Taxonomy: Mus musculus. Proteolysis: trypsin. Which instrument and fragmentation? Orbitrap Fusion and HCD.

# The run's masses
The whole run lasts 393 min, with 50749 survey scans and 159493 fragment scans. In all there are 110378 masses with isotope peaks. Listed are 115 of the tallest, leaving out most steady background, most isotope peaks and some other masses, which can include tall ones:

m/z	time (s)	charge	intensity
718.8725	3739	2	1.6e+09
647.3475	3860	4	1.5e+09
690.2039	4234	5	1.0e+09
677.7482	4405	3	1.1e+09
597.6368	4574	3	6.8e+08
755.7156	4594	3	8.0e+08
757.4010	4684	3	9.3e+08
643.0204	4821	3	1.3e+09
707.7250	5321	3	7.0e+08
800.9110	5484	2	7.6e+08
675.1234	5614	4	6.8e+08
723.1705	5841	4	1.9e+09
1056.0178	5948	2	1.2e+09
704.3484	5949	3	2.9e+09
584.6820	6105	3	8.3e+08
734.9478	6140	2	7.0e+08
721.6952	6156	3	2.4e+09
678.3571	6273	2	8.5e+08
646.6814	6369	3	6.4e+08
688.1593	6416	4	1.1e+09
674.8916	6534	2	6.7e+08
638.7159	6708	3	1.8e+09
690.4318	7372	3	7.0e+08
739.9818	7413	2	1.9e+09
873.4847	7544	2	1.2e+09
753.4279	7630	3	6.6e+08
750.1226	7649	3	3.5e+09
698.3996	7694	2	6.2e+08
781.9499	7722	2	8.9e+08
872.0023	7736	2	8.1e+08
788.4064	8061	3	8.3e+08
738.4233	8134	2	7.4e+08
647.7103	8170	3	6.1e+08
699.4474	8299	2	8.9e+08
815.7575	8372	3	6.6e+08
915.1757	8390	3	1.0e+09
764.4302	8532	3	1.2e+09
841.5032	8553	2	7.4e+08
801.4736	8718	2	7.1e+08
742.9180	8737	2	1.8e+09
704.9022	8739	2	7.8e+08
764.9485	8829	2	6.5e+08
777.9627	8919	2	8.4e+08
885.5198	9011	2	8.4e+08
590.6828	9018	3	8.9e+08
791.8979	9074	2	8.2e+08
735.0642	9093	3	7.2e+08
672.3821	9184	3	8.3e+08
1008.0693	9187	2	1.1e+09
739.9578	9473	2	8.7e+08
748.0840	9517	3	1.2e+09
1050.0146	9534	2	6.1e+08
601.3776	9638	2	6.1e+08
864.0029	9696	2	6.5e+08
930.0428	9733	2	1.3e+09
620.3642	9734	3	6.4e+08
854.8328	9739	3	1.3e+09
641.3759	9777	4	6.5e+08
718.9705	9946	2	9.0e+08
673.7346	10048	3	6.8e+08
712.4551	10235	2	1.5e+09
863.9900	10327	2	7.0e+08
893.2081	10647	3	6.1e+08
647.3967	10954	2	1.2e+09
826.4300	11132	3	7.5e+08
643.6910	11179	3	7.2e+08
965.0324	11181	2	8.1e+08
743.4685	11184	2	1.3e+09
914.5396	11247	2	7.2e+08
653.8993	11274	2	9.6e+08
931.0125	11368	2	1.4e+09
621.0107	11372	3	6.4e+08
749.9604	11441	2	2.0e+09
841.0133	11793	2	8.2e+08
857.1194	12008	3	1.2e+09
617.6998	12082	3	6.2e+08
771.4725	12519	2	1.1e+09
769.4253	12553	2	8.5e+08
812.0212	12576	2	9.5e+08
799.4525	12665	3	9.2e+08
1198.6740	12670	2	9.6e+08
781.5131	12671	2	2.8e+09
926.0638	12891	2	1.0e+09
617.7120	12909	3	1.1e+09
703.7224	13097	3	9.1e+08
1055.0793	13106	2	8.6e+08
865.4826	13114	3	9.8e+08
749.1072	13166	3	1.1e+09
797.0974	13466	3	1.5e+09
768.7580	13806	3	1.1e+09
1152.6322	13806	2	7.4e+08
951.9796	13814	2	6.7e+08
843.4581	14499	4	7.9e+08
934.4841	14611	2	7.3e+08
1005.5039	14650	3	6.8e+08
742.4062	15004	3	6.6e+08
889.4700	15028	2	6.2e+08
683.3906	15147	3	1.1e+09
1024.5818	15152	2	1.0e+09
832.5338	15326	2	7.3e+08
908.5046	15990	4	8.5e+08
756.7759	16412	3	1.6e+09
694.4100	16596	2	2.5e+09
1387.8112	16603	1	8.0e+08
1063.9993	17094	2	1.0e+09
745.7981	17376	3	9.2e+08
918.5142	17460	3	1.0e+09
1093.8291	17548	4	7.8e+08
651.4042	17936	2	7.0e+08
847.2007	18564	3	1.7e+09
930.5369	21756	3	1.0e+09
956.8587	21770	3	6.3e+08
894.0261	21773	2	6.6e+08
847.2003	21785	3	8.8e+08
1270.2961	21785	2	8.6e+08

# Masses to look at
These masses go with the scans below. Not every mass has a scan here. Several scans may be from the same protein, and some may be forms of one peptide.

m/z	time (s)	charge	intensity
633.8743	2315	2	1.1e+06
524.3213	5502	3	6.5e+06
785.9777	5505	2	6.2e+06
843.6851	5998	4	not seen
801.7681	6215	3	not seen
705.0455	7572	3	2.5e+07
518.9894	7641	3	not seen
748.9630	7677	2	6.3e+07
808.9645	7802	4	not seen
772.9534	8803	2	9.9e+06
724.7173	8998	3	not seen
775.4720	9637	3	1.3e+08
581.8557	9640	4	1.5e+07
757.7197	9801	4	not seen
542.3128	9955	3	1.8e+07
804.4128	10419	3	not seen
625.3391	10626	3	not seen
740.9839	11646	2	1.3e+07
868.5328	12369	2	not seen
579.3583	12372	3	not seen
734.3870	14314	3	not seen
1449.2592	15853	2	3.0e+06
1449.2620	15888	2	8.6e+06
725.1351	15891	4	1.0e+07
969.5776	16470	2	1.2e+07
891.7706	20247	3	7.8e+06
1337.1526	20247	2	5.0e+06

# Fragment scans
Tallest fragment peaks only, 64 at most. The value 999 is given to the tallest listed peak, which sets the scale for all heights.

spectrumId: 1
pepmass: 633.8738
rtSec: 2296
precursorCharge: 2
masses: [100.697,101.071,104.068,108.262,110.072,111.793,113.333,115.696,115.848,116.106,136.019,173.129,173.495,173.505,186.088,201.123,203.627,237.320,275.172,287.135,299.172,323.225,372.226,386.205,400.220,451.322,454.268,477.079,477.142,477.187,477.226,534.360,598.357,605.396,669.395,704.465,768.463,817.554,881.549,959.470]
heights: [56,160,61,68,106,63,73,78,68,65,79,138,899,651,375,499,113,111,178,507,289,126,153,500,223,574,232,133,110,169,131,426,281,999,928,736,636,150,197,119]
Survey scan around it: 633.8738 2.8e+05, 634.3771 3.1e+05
Matched peaks: immonium Q 101.071 | a2 173.129 | b2 201.123 | internal TGQ 287.135 | internal GQI 299.172 | b4 386.205 | internal TGQI 400.220 | y1 451.322 | y2-CH4SO 534.360 | b6 598.357 | y3-CH4SO 605.396 | b7 669.395 | y4-CH4SO 704.465 | y4 768.463 | y5-CH4SO 817.554 | y5 881.549
Interpretation: VTGQIVAM(+15.99)K(+304.21) (confidence 99%)

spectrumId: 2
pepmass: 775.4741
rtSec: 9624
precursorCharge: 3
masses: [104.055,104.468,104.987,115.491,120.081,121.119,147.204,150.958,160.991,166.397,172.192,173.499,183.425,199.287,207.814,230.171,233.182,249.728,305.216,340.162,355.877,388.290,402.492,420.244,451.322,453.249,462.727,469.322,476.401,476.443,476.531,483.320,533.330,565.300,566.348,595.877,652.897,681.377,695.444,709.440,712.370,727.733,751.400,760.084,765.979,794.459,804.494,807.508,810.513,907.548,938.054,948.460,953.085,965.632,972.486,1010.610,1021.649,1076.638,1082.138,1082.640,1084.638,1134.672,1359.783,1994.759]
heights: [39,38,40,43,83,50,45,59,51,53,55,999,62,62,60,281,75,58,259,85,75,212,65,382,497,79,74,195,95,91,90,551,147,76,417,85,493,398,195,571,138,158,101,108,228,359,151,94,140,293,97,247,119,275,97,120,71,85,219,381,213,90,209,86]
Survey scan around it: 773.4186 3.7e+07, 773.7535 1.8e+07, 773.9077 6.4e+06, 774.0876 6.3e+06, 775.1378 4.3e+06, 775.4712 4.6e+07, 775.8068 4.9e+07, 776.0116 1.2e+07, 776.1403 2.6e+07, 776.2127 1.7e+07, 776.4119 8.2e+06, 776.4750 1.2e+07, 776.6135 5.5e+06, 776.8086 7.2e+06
Matched peaks: tag ion 305.216 | internal PQN 340.162 | b1 420.244 | y1 451.322 | internal PQNL 453.249 | b3++ 483.320 | b2 533.330 | y2 566.348 | b5++ 595.877 | b6++ 652.897 | y3 681.377 | b7++ 709.440 | b8++ 765.979 | y4 794.459 | y5 907.548 | y11++ 953.085 | b3 965.632 | y7 1134.672 | y9 1359.783
Interpretation: (+304.21)-DLK(+304.21)PQNLLIDDK(+304.21) (confidence 99%)

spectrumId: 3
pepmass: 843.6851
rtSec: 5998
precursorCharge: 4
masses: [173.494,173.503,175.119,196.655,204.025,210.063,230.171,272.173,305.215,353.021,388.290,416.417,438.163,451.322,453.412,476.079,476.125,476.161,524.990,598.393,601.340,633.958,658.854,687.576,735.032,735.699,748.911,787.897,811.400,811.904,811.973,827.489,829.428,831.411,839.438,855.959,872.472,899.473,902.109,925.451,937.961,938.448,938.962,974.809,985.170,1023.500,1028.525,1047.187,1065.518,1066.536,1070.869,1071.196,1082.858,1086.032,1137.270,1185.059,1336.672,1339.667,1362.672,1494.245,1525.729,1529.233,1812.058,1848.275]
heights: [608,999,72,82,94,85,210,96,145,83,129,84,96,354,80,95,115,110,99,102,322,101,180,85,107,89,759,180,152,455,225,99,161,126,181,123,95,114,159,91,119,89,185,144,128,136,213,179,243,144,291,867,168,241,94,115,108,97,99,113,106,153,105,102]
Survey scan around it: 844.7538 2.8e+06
Matched peaks: tag ion 305.215 | y1 451.322 | y2 598.393 | b5++ 601.340 | b6++ 658.854 | b14+++ 735.032 | y12++ 748.911 | b8++ 787.897 | y5 827.489 | b9++ 831.411 | y14++ 855.959 | y15++ 899.473 | b21+++ 925.451 | y17++ 1028.525 | y18++ 1086.032
Interpretation: (+304.21)-DK(+304.21)SFDDEESVDGNRPSSAASAFK(+304.21) (confidence 90%)

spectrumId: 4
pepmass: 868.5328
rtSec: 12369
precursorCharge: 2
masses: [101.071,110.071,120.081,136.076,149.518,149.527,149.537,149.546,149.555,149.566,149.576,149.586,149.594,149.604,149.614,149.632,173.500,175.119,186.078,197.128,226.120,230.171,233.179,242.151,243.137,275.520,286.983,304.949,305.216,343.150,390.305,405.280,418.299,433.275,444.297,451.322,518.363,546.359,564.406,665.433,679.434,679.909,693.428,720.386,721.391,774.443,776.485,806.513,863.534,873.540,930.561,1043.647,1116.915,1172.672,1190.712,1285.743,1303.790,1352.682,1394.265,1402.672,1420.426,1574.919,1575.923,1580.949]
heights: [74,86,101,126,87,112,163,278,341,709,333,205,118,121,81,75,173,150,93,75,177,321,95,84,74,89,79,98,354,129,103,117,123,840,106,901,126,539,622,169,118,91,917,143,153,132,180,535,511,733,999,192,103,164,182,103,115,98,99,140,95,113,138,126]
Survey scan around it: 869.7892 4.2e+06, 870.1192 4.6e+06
Matched peaks: immonium Q 101.071 | immonium F 120.081 | tag ion 305.216 | a1 405.280 | b1 433.275 | y1 451.322 | a2 518.363 | b2 546.359 | y2 564.406 | a3 665.433 | y3 679.434 | b3 693.428 | y4 776.485 | b4 806.513 | b5 863.534 | y5 873.540 | y6 930.561 | y7 1043.647 | b8 1172.672 | y8 1190.712 | b9 1285.743 | y9 1303.790
Interpretation: (+304.21)-QIFIGPPDIK(+304.21) (confidence 99%)

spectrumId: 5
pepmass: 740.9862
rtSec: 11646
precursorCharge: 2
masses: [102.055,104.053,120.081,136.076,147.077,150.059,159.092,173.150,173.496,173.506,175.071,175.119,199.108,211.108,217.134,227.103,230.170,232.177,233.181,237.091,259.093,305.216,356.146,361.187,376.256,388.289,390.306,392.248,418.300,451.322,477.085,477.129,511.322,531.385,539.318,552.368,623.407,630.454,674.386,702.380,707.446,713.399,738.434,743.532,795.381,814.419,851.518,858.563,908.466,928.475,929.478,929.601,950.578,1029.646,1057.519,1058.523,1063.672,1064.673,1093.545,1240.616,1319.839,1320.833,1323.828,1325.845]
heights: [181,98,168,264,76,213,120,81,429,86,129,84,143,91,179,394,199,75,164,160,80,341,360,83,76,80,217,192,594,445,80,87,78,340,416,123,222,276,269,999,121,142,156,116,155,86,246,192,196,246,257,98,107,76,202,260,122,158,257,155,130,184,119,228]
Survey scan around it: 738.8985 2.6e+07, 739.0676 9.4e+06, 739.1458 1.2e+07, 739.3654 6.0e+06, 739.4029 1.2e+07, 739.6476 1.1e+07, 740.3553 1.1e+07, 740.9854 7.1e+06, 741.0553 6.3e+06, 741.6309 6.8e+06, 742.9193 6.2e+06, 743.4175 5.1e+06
Matched peaks: tag ion 305.216 | a1 390.306 | b1 418.300 | y1 451.322 | b2 531.385 | y2 552.368 | y3 623.407 | b3 630.454 | y4 738.434 | b4 743.532 | y5 851.518 | b5 858.563 | b6 929.601 | y7 1063.672 | y7 isotope 1064.673
Interpretation: (+304.21)-LLVLDATK(+304.21) (confidence 99%)

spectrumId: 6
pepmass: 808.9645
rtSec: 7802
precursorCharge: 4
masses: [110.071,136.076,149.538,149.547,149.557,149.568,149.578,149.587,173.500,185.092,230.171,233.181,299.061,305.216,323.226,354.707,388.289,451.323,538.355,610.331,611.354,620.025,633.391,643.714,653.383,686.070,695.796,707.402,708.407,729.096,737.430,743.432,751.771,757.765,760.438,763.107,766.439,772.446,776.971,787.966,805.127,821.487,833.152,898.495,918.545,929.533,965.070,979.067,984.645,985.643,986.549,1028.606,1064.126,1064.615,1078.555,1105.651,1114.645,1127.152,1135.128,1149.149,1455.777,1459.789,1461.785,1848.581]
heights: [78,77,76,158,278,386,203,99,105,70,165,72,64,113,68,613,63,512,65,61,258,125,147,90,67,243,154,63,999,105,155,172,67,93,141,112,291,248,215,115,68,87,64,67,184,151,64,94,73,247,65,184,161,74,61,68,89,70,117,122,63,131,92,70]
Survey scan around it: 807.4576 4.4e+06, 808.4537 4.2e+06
Matched peaks: internal SP 185.092 | tag ion 305.216 | y3++ 354.707 | y1 451.323 | y2 611.354 | b12+++ 620.025 | b14+++ 686.070 | y3 708.407 | b16+++ 743.432 | b17+++ 772.446 | b9++ 787.966 | y4 821.487 | y5 918.545 | b12++ 929.533 | b13++ 979.067 | b14++ 1028.606 | b15++ 1064.126 | b16++ 1114.645 | b17-H2O++ 1149.149
Interpretation: (+304.21)-MERPGPGIK(+304.21)PGEVVATSPLPC(+57.02)K(+304.21) (confidence 99%)

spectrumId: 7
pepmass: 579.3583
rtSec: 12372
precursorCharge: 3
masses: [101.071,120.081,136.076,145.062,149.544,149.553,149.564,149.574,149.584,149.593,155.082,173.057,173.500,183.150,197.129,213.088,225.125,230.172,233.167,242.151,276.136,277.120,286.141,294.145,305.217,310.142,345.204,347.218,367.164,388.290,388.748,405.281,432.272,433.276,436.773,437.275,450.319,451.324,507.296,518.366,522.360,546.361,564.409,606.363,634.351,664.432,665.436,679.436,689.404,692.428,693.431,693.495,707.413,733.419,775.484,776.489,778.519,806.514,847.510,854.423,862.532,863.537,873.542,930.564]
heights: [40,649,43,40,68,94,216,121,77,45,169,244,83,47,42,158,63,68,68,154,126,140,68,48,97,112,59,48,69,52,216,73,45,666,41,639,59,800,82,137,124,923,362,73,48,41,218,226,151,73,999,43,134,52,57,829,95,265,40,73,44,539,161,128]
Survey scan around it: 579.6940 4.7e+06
The same neutral mass as scan 4, in a different charge state and at about the same time. Recurring here: that scan's b4, b5, y1, y2, y3, y4, y5 and y6.
Matched peaks: immonium Q 101.071 | immonium F 120.081 | internal GP 155.082 | internal PD 213.088 | tag ion 305.217 | internal PPD 310.142 | internal GPPD 367.164 | y4++ 388.748 | a1 405.281 | b1 433.276 | y5++ 437.275 | y1 451.324 | a2 518.366 | b2 546.361 | y2 564.409 | a3 665.436 | y3 679.436 | b3 693.431 | y4 776.489 | a4 778.519 | b4 806.514 | b5 863.537 | y5 873.542 | y6 930.564
Interpretation: (+304.21)-QIFIGPPDIK(+304.21) (confidence 99%)

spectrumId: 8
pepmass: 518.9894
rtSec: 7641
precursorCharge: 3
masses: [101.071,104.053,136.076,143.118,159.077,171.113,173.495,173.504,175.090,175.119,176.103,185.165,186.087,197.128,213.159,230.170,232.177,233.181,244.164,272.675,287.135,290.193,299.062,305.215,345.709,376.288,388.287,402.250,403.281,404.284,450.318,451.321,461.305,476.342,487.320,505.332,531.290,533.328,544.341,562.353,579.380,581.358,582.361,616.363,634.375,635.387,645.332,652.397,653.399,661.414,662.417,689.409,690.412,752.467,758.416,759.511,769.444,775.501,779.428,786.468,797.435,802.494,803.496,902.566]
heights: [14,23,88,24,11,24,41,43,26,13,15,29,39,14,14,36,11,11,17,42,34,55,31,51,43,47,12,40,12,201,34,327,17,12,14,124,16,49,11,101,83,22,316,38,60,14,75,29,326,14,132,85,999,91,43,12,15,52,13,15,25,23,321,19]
Matched peaks: immonium Q 101.071 | immonium M 104.053 | internal VA-CO 143.118 | internal TG 159.077 | internal VA 171.113 | internal IV-CO 185.165 | internal GQ 186.087 | internal IV 213.159 | internal TGQ 287.135 | tag ion 305.215 | a1 376.288 | b1 404.284 | y1 451.321 | b2-H2O 487.320 | b2 505.332 | b3-H2O 544.341 | b3 562.353 | y2 582.361 | y3-H2O 635.387 | y3 653.399 | a4 662.417 | b4 690.412 | y4 752.467 | a5 775.501 | b5-NH3 786.468 | b5 803.496 | b6 902.566
Interpretation: (+304.21)-VTGQIVAMK(+304.21) (confidence 99%)

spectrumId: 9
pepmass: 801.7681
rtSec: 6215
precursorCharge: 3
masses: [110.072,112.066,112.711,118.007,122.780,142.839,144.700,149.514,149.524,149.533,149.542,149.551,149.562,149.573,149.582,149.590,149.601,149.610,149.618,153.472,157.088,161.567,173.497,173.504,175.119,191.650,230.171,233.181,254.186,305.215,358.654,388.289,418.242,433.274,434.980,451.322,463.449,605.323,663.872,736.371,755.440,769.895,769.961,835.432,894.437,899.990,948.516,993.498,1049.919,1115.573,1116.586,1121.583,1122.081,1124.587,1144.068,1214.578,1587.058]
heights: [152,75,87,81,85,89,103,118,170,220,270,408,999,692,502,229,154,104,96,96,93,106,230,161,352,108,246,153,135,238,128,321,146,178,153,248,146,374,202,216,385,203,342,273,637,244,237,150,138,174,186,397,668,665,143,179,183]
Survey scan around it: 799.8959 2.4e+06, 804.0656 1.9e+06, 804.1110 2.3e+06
Matched peaks: y1 175.119 | tag ion 305.215 | y4 418.242 | b1 433.274 | b3 605.323 | y9++ 663.872 | b4 736.371 | b8++ 755.440 | b5 835.432 | y8 894.437 | y13++ 899.990 | b6 948.516
Interpretation: (+304.21)-QGDMVLEK(+304.21)PYSEATAR (confidence 99%)

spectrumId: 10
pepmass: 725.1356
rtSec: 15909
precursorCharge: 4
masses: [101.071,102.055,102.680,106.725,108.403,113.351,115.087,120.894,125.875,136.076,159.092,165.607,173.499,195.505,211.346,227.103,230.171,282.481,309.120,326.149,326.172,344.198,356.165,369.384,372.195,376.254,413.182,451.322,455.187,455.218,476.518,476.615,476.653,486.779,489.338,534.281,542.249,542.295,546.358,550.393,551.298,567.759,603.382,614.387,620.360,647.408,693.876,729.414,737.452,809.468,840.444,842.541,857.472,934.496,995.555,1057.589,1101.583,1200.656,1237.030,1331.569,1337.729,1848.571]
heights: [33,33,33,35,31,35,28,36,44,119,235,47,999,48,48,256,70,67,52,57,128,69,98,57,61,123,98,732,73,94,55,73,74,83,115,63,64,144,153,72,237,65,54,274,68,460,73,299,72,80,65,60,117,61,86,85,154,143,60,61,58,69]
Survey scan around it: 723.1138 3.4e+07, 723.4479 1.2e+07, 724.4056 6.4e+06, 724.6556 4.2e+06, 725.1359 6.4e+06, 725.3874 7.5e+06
Matched peaks: immonium Q 101.071 | immonium E 102.055 | immonium Y 136.076 | immonium W 159.092 | internal PE 227.103 | internal PNN 326.149 | internal PEV 326.172 | b1 376.254 | internal WPE 413.182 | y1 451.322 | internal PNNE 455.187 | internal PEVE 455.218 | b2 489.338 | internal PEVES 542.249 | b3 546.358 | y2 614.387 | b4 647.408 | y3 729.414 | y4-NH3 840.444 | y4 857.472 | y6 1057.589 | b8 1101.583 | b9 1200.656
Interpretation: (+304.21)-ALGTPNNEVWPEVESLQDYK(+304.21) (confidence 99%)

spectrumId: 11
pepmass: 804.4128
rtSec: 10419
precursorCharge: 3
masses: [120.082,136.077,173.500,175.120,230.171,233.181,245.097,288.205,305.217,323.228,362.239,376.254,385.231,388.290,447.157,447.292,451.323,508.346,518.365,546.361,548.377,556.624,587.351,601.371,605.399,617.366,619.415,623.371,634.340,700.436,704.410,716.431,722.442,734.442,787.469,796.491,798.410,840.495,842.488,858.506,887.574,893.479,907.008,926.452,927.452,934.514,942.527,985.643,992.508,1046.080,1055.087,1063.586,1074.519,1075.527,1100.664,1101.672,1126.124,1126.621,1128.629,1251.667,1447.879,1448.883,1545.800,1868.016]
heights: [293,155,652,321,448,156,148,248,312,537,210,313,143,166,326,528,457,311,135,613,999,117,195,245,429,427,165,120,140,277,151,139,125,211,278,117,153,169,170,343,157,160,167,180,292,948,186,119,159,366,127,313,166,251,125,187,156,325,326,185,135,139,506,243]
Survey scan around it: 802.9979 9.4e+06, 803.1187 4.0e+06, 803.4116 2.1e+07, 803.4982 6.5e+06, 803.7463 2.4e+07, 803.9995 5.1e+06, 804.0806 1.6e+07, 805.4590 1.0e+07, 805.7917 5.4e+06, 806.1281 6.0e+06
Matched peaks: -
Interpretation: unidentified

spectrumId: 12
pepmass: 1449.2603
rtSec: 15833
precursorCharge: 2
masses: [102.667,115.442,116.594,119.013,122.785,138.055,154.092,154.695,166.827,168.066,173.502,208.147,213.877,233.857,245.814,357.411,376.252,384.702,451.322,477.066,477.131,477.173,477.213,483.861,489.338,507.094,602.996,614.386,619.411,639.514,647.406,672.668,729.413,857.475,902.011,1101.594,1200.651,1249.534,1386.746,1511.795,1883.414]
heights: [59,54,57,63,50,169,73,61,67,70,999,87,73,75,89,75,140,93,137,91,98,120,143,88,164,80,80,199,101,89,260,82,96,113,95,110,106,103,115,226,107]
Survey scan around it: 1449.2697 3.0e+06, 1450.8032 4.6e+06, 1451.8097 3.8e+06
The same neutral mass as scan 10, at another charge. Shared peaks include that scan's b2, b4, b8, b9, y1, y2, y3 and y4.
Matched peaks: b1 376.252 | y1 451.322 | b2 489.338 | y2 614.386 | a4 619.411 | b4 647.406 | y3 729.413 | y4 857.475 | b8 1101.594 | b9 1200.651 | b10 1386.746 | y10 1511.795
Interpretation: (+304.21)-ALGTPNNEVWPEVESLQDYK(+304.21) (confidence 99%)

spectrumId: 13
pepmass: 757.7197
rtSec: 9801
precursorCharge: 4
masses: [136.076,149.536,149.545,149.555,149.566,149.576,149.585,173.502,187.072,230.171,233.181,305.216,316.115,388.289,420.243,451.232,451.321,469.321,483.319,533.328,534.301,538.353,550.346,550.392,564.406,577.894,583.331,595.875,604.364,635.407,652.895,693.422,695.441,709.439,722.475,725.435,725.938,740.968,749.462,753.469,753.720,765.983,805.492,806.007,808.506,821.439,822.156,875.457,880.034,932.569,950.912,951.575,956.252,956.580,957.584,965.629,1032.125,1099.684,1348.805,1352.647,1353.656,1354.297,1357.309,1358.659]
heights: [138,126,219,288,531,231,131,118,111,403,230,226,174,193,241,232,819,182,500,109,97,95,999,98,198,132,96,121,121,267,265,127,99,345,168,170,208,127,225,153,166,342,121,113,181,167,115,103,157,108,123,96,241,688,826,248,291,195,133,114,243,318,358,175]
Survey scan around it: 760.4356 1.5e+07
Against scan 2, the neutral mass is about 703.45 Da heavier. Recurring here: scan 2's b2, b3, b3++, b5++, b6++, b7++, b8++ and y1.
Matched peaks: tag ion 305.216 | b1 420.243 | y1 451.321 | b3++ 483.319 | b2 533.328 | y2 564.406 | y5++ 577.894 | b5++ 595.875 | y6++ 635.407 | b6++ 652.895 | b7++ 709.439 | y4 722.475 | y8++ 749.462 | precursor-NH3++++ 753.469 | precursor-NH3++++ isotope 753.720 | b8++ 765.983 | y9++ 806.007 | b14+++ 822.156 | b10++ 880.034 | b3 965.629 | y13++ 1032.125
Interpretation: (+304.21)-DLK(+304.21)PQNLLIDDK(+304.21)GTIK(+304.21) (confidence 99%)

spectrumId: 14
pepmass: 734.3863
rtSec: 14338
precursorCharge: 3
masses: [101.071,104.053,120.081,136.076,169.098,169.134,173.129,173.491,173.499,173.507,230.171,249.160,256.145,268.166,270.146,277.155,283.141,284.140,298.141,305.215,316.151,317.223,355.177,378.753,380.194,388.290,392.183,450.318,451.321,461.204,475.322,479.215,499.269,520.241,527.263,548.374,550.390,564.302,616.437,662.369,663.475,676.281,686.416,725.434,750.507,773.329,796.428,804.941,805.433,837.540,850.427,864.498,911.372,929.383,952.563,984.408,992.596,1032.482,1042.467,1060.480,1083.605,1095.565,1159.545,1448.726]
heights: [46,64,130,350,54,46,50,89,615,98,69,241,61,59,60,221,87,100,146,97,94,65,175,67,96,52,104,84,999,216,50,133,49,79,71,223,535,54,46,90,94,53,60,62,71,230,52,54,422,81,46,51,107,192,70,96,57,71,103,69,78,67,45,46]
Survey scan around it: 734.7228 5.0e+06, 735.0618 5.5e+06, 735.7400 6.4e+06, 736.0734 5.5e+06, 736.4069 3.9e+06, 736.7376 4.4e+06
Matched peaks: immonium Q 101.071 | immonium M 104.053 | immonium F 120.081 | immonium Y 136.076 | a2 249.160 | b2 277.155 | internal PGQ 283.141 | internal LDS-H2O 298.141 | tag ion 305.215 | internal LDS 316.151 | internal PPGQ 380.194 | b3 392.183 | y1 451.321 | b4-H2O 461.204 | b4 479.215 | internal PPGQF 527.263 | y2 550.390 | y3 663.475 | internal PGQFMD 676.281 | y4 750.507 | y12-H2O++ 796.428 | y12++ 805.433 | y5 837.540 | y6 952.563 | y7 1083.605
Interpretation: YLDSIPPGQFMDSSLVK(+304.21) (confidence 99%)

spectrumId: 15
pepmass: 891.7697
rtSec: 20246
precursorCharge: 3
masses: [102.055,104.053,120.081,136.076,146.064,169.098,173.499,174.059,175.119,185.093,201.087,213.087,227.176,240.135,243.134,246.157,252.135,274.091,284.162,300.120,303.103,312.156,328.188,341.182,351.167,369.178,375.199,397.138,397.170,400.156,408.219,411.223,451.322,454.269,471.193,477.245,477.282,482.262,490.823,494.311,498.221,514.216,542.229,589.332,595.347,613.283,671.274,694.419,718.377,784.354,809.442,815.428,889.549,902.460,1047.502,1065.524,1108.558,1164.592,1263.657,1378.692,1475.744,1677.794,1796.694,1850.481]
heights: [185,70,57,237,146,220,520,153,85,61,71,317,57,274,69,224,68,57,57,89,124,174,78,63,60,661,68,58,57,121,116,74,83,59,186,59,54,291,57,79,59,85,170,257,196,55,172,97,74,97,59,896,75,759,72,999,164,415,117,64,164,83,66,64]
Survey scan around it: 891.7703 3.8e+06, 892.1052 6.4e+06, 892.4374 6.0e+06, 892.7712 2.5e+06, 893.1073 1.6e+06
Matched peaks: immonium E 102.055 | immonium M 104.053 | immonium Y 136.076 | a1 146.064 | internal PA 169.098 | b1 174.059 | y1 175.119 | internal SP 185.093 | internal AE 201.087 | internal PD 213.087 | internal IL 227.176 | internal PAA 240.135 | internal EI 243.134 | y2 246.157 | internal DSP 300.120 | b2 303.103 | internal PDV 312.156 | internal LVD 328.188 | internal EPAA 369.178 | y3 375.199 | b3 400.156 | y7++ 408.219 | internal PDVV 411.223 | b4 471.193 | internal PAAEI 482.262 | b5 542.229 | y5 589.332 | internal PAAEIL 595.347 | b6 671.274 | y6 718.377 | b7 784.354 | y7 815.428 | y8 902.460 | y9-H2O 1047.502 | y9 1065.524 | y10 1164.592 | y11 1263.657 | y12 1378.692 | y13 1475.744 | y15 1677.794
Interpretation: (+42.01)-MEPAAEILVDSPDVVYSPETIEAR (confidence 99%)

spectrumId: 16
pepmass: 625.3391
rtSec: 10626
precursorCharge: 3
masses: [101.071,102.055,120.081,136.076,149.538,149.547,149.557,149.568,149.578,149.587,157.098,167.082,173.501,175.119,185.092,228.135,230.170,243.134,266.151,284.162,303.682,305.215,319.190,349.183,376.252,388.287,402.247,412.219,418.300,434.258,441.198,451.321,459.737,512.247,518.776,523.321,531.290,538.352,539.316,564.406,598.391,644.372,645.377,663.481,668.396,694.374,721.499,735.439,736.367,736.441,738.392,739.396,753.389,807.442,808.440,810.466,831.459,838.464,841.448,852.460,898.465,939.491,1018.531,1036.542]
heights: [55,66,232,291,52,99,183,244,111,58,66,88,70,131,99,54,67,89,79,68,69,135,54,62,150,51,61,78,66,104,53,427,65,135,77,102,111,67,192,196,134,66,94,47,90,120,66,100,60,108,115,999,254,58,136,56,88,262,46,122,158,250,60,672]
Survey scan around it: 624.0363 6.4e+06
Matched peaks: immonium Q 101.071 | immonium F 120.081 | immonium Y 136.076 | internal PS-CO 157.098 | internal PS-H2O 167.082 | y1 175.119 | internal PS 185.092 | internal VQ 228.135 | internal VPS-H2O 266.151 | internal VPS 284.162 | tag ion 305.215 | y3 349.183 | b1 376.252 | internal PSVQ 412.219 | y4 512.247 | y9++ 518.776 | b2 523.321 | y6-NH3 736.367 | b4 739.396 | y6 753.389 | a5 810.466 | b5 838.464 | y7 852.460 | y8 939.491 | y9-H2O 1018.531 | y9 1036.542
Interpretation: (+304.21)-AFTDVPSVQIYSSR (confidence 99%)

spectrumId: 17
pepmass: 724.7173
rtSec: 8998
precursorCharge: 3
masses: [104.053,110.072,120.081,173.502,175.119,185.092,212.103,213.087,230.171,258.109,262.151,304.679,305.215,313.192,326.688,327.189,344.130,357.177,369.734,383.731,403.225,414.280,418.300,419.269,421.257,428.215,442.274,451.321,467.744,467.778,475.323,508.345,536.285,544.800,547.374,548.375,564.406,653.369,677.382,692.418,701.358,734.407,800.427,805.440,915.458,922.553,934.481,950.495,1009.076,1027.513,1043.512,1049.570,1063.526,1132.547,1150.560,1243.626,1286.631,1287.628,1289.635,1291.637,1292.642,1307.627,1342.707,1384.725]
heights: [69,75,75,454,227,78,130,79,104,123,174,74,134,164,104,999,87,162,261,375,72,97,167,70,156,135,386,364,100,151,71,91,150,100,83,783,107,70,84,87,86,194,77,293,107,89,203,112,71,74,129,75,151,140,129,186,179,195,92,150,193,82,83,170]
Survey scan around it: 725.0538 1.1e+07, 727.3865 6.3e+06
Matched peaks: immonium M 104.053 | internal GAE 258.109 | tag ion 305.215 | b1 418.300 | y1 451.321 | b2 475.323 | y2 548.375 | b4 677.382 | b5 734.407 | b6 805.440 | b7 934.481 | b8 1063.526 | b9-H2O 1132.547 | b9 1150.560
Interpretation: (+304.21)-LGSDGAEESMETLPK(+304.21) (confidence 90%)

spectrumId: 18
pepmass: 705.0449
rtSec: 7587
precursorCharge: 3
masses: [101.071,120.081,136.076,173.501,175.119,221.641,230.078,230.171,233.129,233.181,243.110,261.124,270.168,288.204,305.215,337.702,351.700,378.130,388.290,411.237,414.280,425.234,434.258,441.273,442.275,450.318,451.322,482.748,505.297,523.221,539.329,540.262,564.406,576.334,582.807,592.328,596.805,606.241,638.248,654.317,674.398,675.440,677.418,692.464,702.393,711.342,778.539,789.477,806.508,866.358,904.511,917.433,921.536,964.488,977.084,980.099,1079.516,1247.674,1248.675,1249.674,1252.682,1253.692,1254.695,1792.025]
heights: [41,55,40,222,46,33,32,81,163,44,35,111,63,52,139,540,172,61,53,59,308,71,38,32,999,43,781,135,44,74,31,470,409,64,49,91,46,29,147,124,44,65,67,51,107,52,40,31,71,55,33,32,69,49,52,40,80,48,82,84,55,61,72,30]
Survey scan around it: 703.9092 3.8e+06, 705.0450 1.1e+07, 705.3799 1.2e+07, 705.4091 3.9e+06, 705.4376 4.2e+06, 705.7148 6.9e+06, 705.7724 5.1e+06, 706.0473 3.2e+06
Matched peaks: immonium Q 101.071 | immonium F 120.081 | immonium Y 136.076 | b1++ 221.641 | internal DN 230.078 | internal PY-CO 233.129 | internal NQ 243.110 | internal PY 261.124 | b2++ 270.168 | tag ion 305.215 | b3++ 351.700 | internal FDD 378.130 | a1 414.280 | b4++ 425.234 | b1 442.275 | y1 451.322 | b5++ 482.748 | internal PYFD 523.221 | b2 539.329 | b6++ 540.262 | y2 564.406 | b7++ 596.805 | internal PYFDD 638.248 | b8++ 654.317 | a3 674.398 | y3-NH3 675.440 | y3 692.464 | b3 702.393 | b9++ 711.342 | y4-NH3 789.477 | y4 806.508 | y5-NH3 904.511 | y5 921.536 | b5 964.488 | b6 1079.516
Interpretation: (+304.21)-HPYFDDLDNQIK(+304.21) (confidence 99%)

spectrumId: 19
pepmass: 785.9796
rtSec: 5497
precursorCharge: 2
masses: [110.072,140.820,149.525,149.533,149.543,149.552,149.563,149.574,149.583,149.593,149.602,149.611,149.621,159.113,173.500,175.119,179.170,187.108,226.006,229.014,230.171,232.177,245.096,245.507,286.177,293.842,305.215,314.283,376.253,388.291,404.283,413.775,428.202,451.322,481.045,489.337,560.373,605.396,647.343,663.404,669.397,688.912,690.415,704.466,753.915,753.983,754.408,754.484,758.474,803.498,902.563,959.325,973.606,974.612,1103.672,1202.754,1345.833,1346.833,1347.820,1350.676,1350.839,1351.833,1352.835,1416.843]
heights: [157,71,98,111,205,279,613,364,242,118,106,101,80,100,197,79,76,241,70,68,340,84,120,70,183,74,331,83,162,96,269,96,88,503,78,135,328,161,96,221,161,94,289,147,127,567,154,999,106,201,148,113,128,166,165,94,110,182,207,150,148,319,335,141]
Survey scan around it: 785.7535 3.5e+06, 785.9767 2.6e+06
Compared with scan 1, this peptide measures about 304.21 Da heavier. The peaks in common include scan 1's y1. Shifted by that mass: scan 1's b4 to 690.415, b6 to 902.563, b7 to 973.606.
Matched peaks: tag ion 305.215 | b1 404.283 | y1 451.322 | y3-CH4SO 605.396 | y3 669.397 | b4 690.415 | y4-CH4SO 704.466 | precursor-CH4SO++ 753.983 | precursor-CH4SO++ isotope 754.484 | b5 803.498 | b6 902.563 | b7 973.606 | y8-CH4SO 1103.672
Interpretation: (+304.21)-VTGQIVAM(+15.99)K(+304.21) (confidence 90%)

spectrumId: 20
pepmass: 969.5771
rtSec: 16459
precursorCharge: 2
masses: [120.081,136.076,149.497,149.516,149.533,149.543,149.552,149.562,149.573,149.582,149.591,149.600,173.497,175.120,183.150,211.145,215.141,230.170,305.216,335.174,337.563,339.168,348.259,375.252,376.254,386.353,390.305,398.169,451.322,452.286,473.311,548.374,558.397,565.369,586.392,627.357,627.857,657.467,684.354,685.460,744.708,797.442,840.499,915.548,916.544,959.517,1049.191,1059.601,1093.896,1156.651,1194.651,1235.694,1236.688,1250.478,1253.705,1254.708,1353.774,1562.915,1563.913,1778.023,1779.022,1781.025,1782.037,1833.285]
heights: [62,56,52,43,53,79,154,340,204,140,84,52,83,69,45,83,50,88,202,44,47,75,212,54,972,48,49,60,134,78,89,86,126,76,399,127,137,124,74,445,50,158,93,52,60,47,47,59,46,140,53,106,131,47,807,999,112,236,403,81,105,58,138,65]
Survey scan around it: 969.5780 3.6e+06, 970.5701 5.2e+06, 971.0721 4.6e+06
Matched peaks: immonium F 120.081 | y1 175.120 | internal PL-CO 183.150 | internal PL 211.145 | tag ion 305.216 | internal PPGS 339.168 | a1 348.259 | b1 376.254 | b2 473.311 | a3 558.397 | b3 586.392 | y12++ 627.357 | y12++ isotope 627.857 | a4 657.467 | b4 685.460 | y8 915.548 | y8 isotope 916.544 | y10 1059.601 | y11 1156.651 | y12-H2O 1235.694 | y12-NH3 1236.688 | y12 1253.705 | y12 isotope 1254.708 | y15 1562.915 | y15 isotope 1563.913
Interpretation: (+304.21)-APLVPPGSPVVNALFR (confidence 99%)

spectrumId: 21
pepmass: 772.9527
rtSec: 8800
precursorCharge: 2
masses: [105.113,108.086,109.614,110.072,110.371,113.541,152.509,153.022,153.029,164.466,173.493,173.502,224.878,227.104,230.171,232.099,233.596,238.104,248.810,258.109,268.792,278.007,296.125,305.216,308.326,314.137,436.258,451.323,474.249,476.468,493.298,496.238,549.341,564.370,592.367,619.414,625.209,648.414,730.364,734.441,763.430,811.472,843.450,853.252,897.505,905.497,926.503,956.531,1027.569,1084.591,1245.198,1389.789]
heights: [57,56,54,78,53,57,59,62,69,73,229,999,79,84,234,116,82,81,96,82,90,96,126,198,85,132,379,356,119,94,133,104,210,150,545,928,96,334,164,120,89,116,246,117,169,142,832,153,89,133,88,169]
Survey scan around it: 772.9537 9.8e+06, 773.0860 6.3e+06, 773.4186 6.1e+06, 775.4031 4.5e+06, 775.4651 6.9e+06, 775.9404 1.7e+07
Matched peaks: tag ion 305.216 | b1 436.258 | y1 451.323 | b2 549.341 | y3 619.414 | b3 648.414 | y4 734.441 | b4 811.472 | y5 897.505 | b5 926.503
Interpretation: (+304.21)-MLVYDPAK(+304.21) (confidence 99%)
Probably mixed in: (+304.21)-STVPESVTQQILQQNQGR (3+, m/z 773.09): b2 493.298 | b3 592.367 | y6 730.364 | y7 843.450 | b6 905.497 | y8 956.531 | y9 1084.591

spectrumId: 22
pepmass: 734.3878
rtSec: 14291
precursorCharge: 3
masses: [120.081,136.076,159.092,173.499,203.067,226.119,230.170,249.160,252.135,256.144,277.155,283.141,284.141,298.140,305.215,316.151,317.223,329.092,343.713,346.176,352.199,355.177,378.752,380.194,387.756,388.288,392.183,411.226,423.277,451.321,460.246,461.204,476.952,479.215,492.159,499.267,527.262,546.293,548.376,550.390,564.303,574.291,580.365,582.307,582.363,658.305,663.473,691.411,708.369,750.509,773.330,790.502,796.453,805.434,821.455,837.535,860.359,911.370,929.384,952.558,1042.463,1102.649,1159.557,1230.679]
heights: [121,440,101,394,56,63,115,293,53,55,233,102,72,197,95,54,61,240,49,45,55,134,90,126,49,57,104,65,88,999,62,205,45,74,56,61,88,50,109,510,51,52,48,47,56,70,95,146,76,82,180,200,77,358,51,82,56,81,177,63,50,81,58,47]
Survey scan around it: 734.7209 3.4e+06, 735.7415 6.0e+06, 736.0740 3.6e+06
The same precursor as scan 14. Shared peaks include scan 14's b4, y1, y2, y3, y4, y5, y6 and y12++.
Matched peaks: immonium F 120.081 | immonium Y 136.076 | internal DS 203.067 | a2 249.160 | internal PPG 252.135 | b2 277.155 | internal PGQ 283.141 | internal LDS-H2O 298.140 | tag ion 305.215 | internal LDS 316.151 | internal PPGQ 380.194 | b3 392.183 | y1 451.321 | b4-H2O 461.204 | b4 479.215 | internal PPGQF 527.262 | y2 550.390 | b5-H2O 574.291 | internal PPGQFM 658.305 | y3 663.473 | y4 750.509 | y12++ 805.434 | y5 837.535 | y6 952.558 | y8 1230.679
Interpretation: YLDSIPPGQFMDSSLVK(+304.21) (confidence 99%)

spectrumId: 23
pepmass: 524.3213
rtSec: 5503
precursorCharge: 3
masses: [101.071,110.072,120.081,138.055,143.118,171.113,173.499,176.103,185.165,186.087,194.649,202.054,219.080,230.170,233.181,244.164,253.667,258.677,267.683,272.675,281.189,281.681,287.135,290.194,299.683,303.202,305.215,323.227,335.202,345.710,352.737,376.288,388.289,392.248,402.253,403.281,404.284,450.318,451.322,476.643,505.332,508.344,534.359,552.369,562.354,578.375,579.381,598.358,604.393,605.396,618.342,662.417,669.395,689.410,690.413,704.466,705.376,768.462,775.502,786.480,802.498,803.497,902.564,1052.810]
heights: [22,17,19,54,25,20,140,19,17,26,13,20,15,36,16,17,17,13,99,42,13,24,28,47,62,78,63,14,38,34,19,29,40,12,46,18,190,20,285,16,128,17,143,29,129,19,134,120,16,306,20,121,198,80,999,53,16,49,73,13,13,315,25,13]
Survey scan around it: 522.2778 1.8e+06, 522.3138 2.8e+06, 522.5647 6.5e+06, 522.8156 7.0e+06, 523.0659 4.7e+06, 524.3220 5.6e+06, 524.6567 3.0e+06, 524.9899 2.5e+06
The same neutral mass as scan 19, at another charge and at about the same time. Recurring here: scan 19's b1, b4, b5, b6, y1 and y3.
Matched peaks: immonium Q 101.071 | internal VA-CO 143.118 | internal VA 171.113 | internal GQ 186.087 | internal AM(+15.99) 219.080 | y2-CH4SO++ 267.683 | internal TGQ 287.135 | y2++ 299.683 | y3-CH4SO++ 303.202 | tag ion 305.215 | y3++ 335.202 | a1 376.288 | b1 404.284 | y1 451.322 | b2 505.332 | a3 534.359 | b3 562.354 | y2 598.358 | y3-CH4SO 605.396 | a4 662.417 | y3 669.395 | b4 690.413 | y4-CH4SO 704.466 | y4 768.462 | a5 775.502 | b5 803.497 | b6 902.564
Interpretation: (+304.21)-VTGQIVAM(+15.99)K(+304.21) (confidence 99%)

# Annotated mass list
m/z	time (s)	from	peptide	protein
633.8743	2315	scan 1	VTGQIVAM(+15.99)K(+304.21)	Cdk1
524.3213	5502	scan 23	(+304.21)-VTGQIVAM(+15.99)K(+304.21)	Cdk1
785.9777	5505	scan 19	(+304.21)-VTGQIVAM(+15.99)K(+304.21)	Cdk1
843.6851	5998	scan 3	(+304.21)-DK(+304.21)SFDDEESVDGNRPSSAASAFK(+304.21)	a variant or close relative of Clasp2
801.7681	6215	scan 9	(+304.21)-QGDMVLEK(+304.21)PYSEATAR	Afg3l2
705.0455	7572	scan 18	(+304.21)-HPYFDDLDNQIK(+304.21)	Cdk1
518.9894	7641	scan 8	(+304.21)-VTGQIVAMK(+304.21)	Cdk1
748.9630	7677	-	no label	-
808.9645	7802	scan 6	(+304.21)-MERPGPGIK(+304.21)PGEVVATSPLPC(+57.02)K(+304.21)	Isyna1
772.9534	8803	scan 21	(+304.21)-MLVYDPAK(+304.21)	Cdk1
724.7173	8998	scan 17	(+304.21)-LGSDGAEESMETLPK(+304.21)	-
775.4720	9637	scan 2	(+304.21)-DLK(+304.21)PQNLLIDDK(+304.21)	Cdk1
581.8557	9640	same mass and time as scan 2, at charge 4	(+304.21)-DLK(+304.21)PQNLLIDDK(+304.21)	Cdk1
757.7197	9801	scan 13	(+304.21)-DLK(+304.21)PQNLLIDDK(+304.21)GTIK(+304.21)	Cdk1
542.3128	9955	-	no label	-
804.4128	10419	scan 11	no label	-
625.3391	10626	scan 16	(+304.21)-AFTDVPSVQIYSSR	Clasp2
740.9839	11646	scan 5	(+304.21)-LLVLDATK(+304.21)	Pdpk1
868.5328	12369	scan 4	(+304.21)-QIFIGPPDIK(+304.21)	Afg3l2
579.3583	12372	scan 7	(+304.21)-QIFIGPPDIK(+304.21)	Afg3l2
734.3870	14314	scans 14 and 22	YLDSIPPGQFMDSSLVK(+304.21)	Cdk1
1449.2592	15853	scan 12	(+304.21)-ALGTPNNEVWPEVESLQDYK(+304.21)	Cdk1
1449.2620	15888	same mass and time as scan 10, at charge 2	(+304.21)-ALGTPNNEVWPEVESLQDYK(+304.21)	Cdk1
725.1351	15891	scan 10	(+304.21)-ALGTPNNEVWPEVESLQDYK(+304.21)	Cdk1
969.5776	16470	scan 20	(+304.21)-APLVPPGSPVVNALFR	Isyna1
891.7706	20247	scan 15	(+42.01)-MEPAAEILVDSPDVVYSPETIEAR	Isyna1
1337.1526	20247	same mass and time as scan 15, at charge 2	(+42.01)-MEPAAEILVDSPDVVYSPETIEAR	Isyna1

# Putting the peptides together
- Scans 1, 2, 8, 10, 12, 13, 14, 18, 19, 21, 22 and 23: 7 peptides of Cyclin-dependent kinase 1 (Cdk1, P11440). These scans cover residues 25-33, 90-106, 128-143, 219-238, 267-274 and 284-295 of its 297 residues.
- Scans 3 and 16: 2 peptides of CLIP-associating protein 2 (Clasp2, Q8BRT1) or of its close relatives.
- Scans 4, 7 and 9: 2 peptides of Mitochondrial inner membrane m-AAA protease component AFG3L2 (Afg3l2, Q8JZQ2). These scans cover residues 471-480 and 679-694 of its 802 residues.
- Scans 6, 15 and 20: 3 peptides of Inositol-3-phosphate synthase 1 (Isyna1, Q9JHU9). These scans cover residues 1-24, 466-481 and 508-529 of its 557 residues.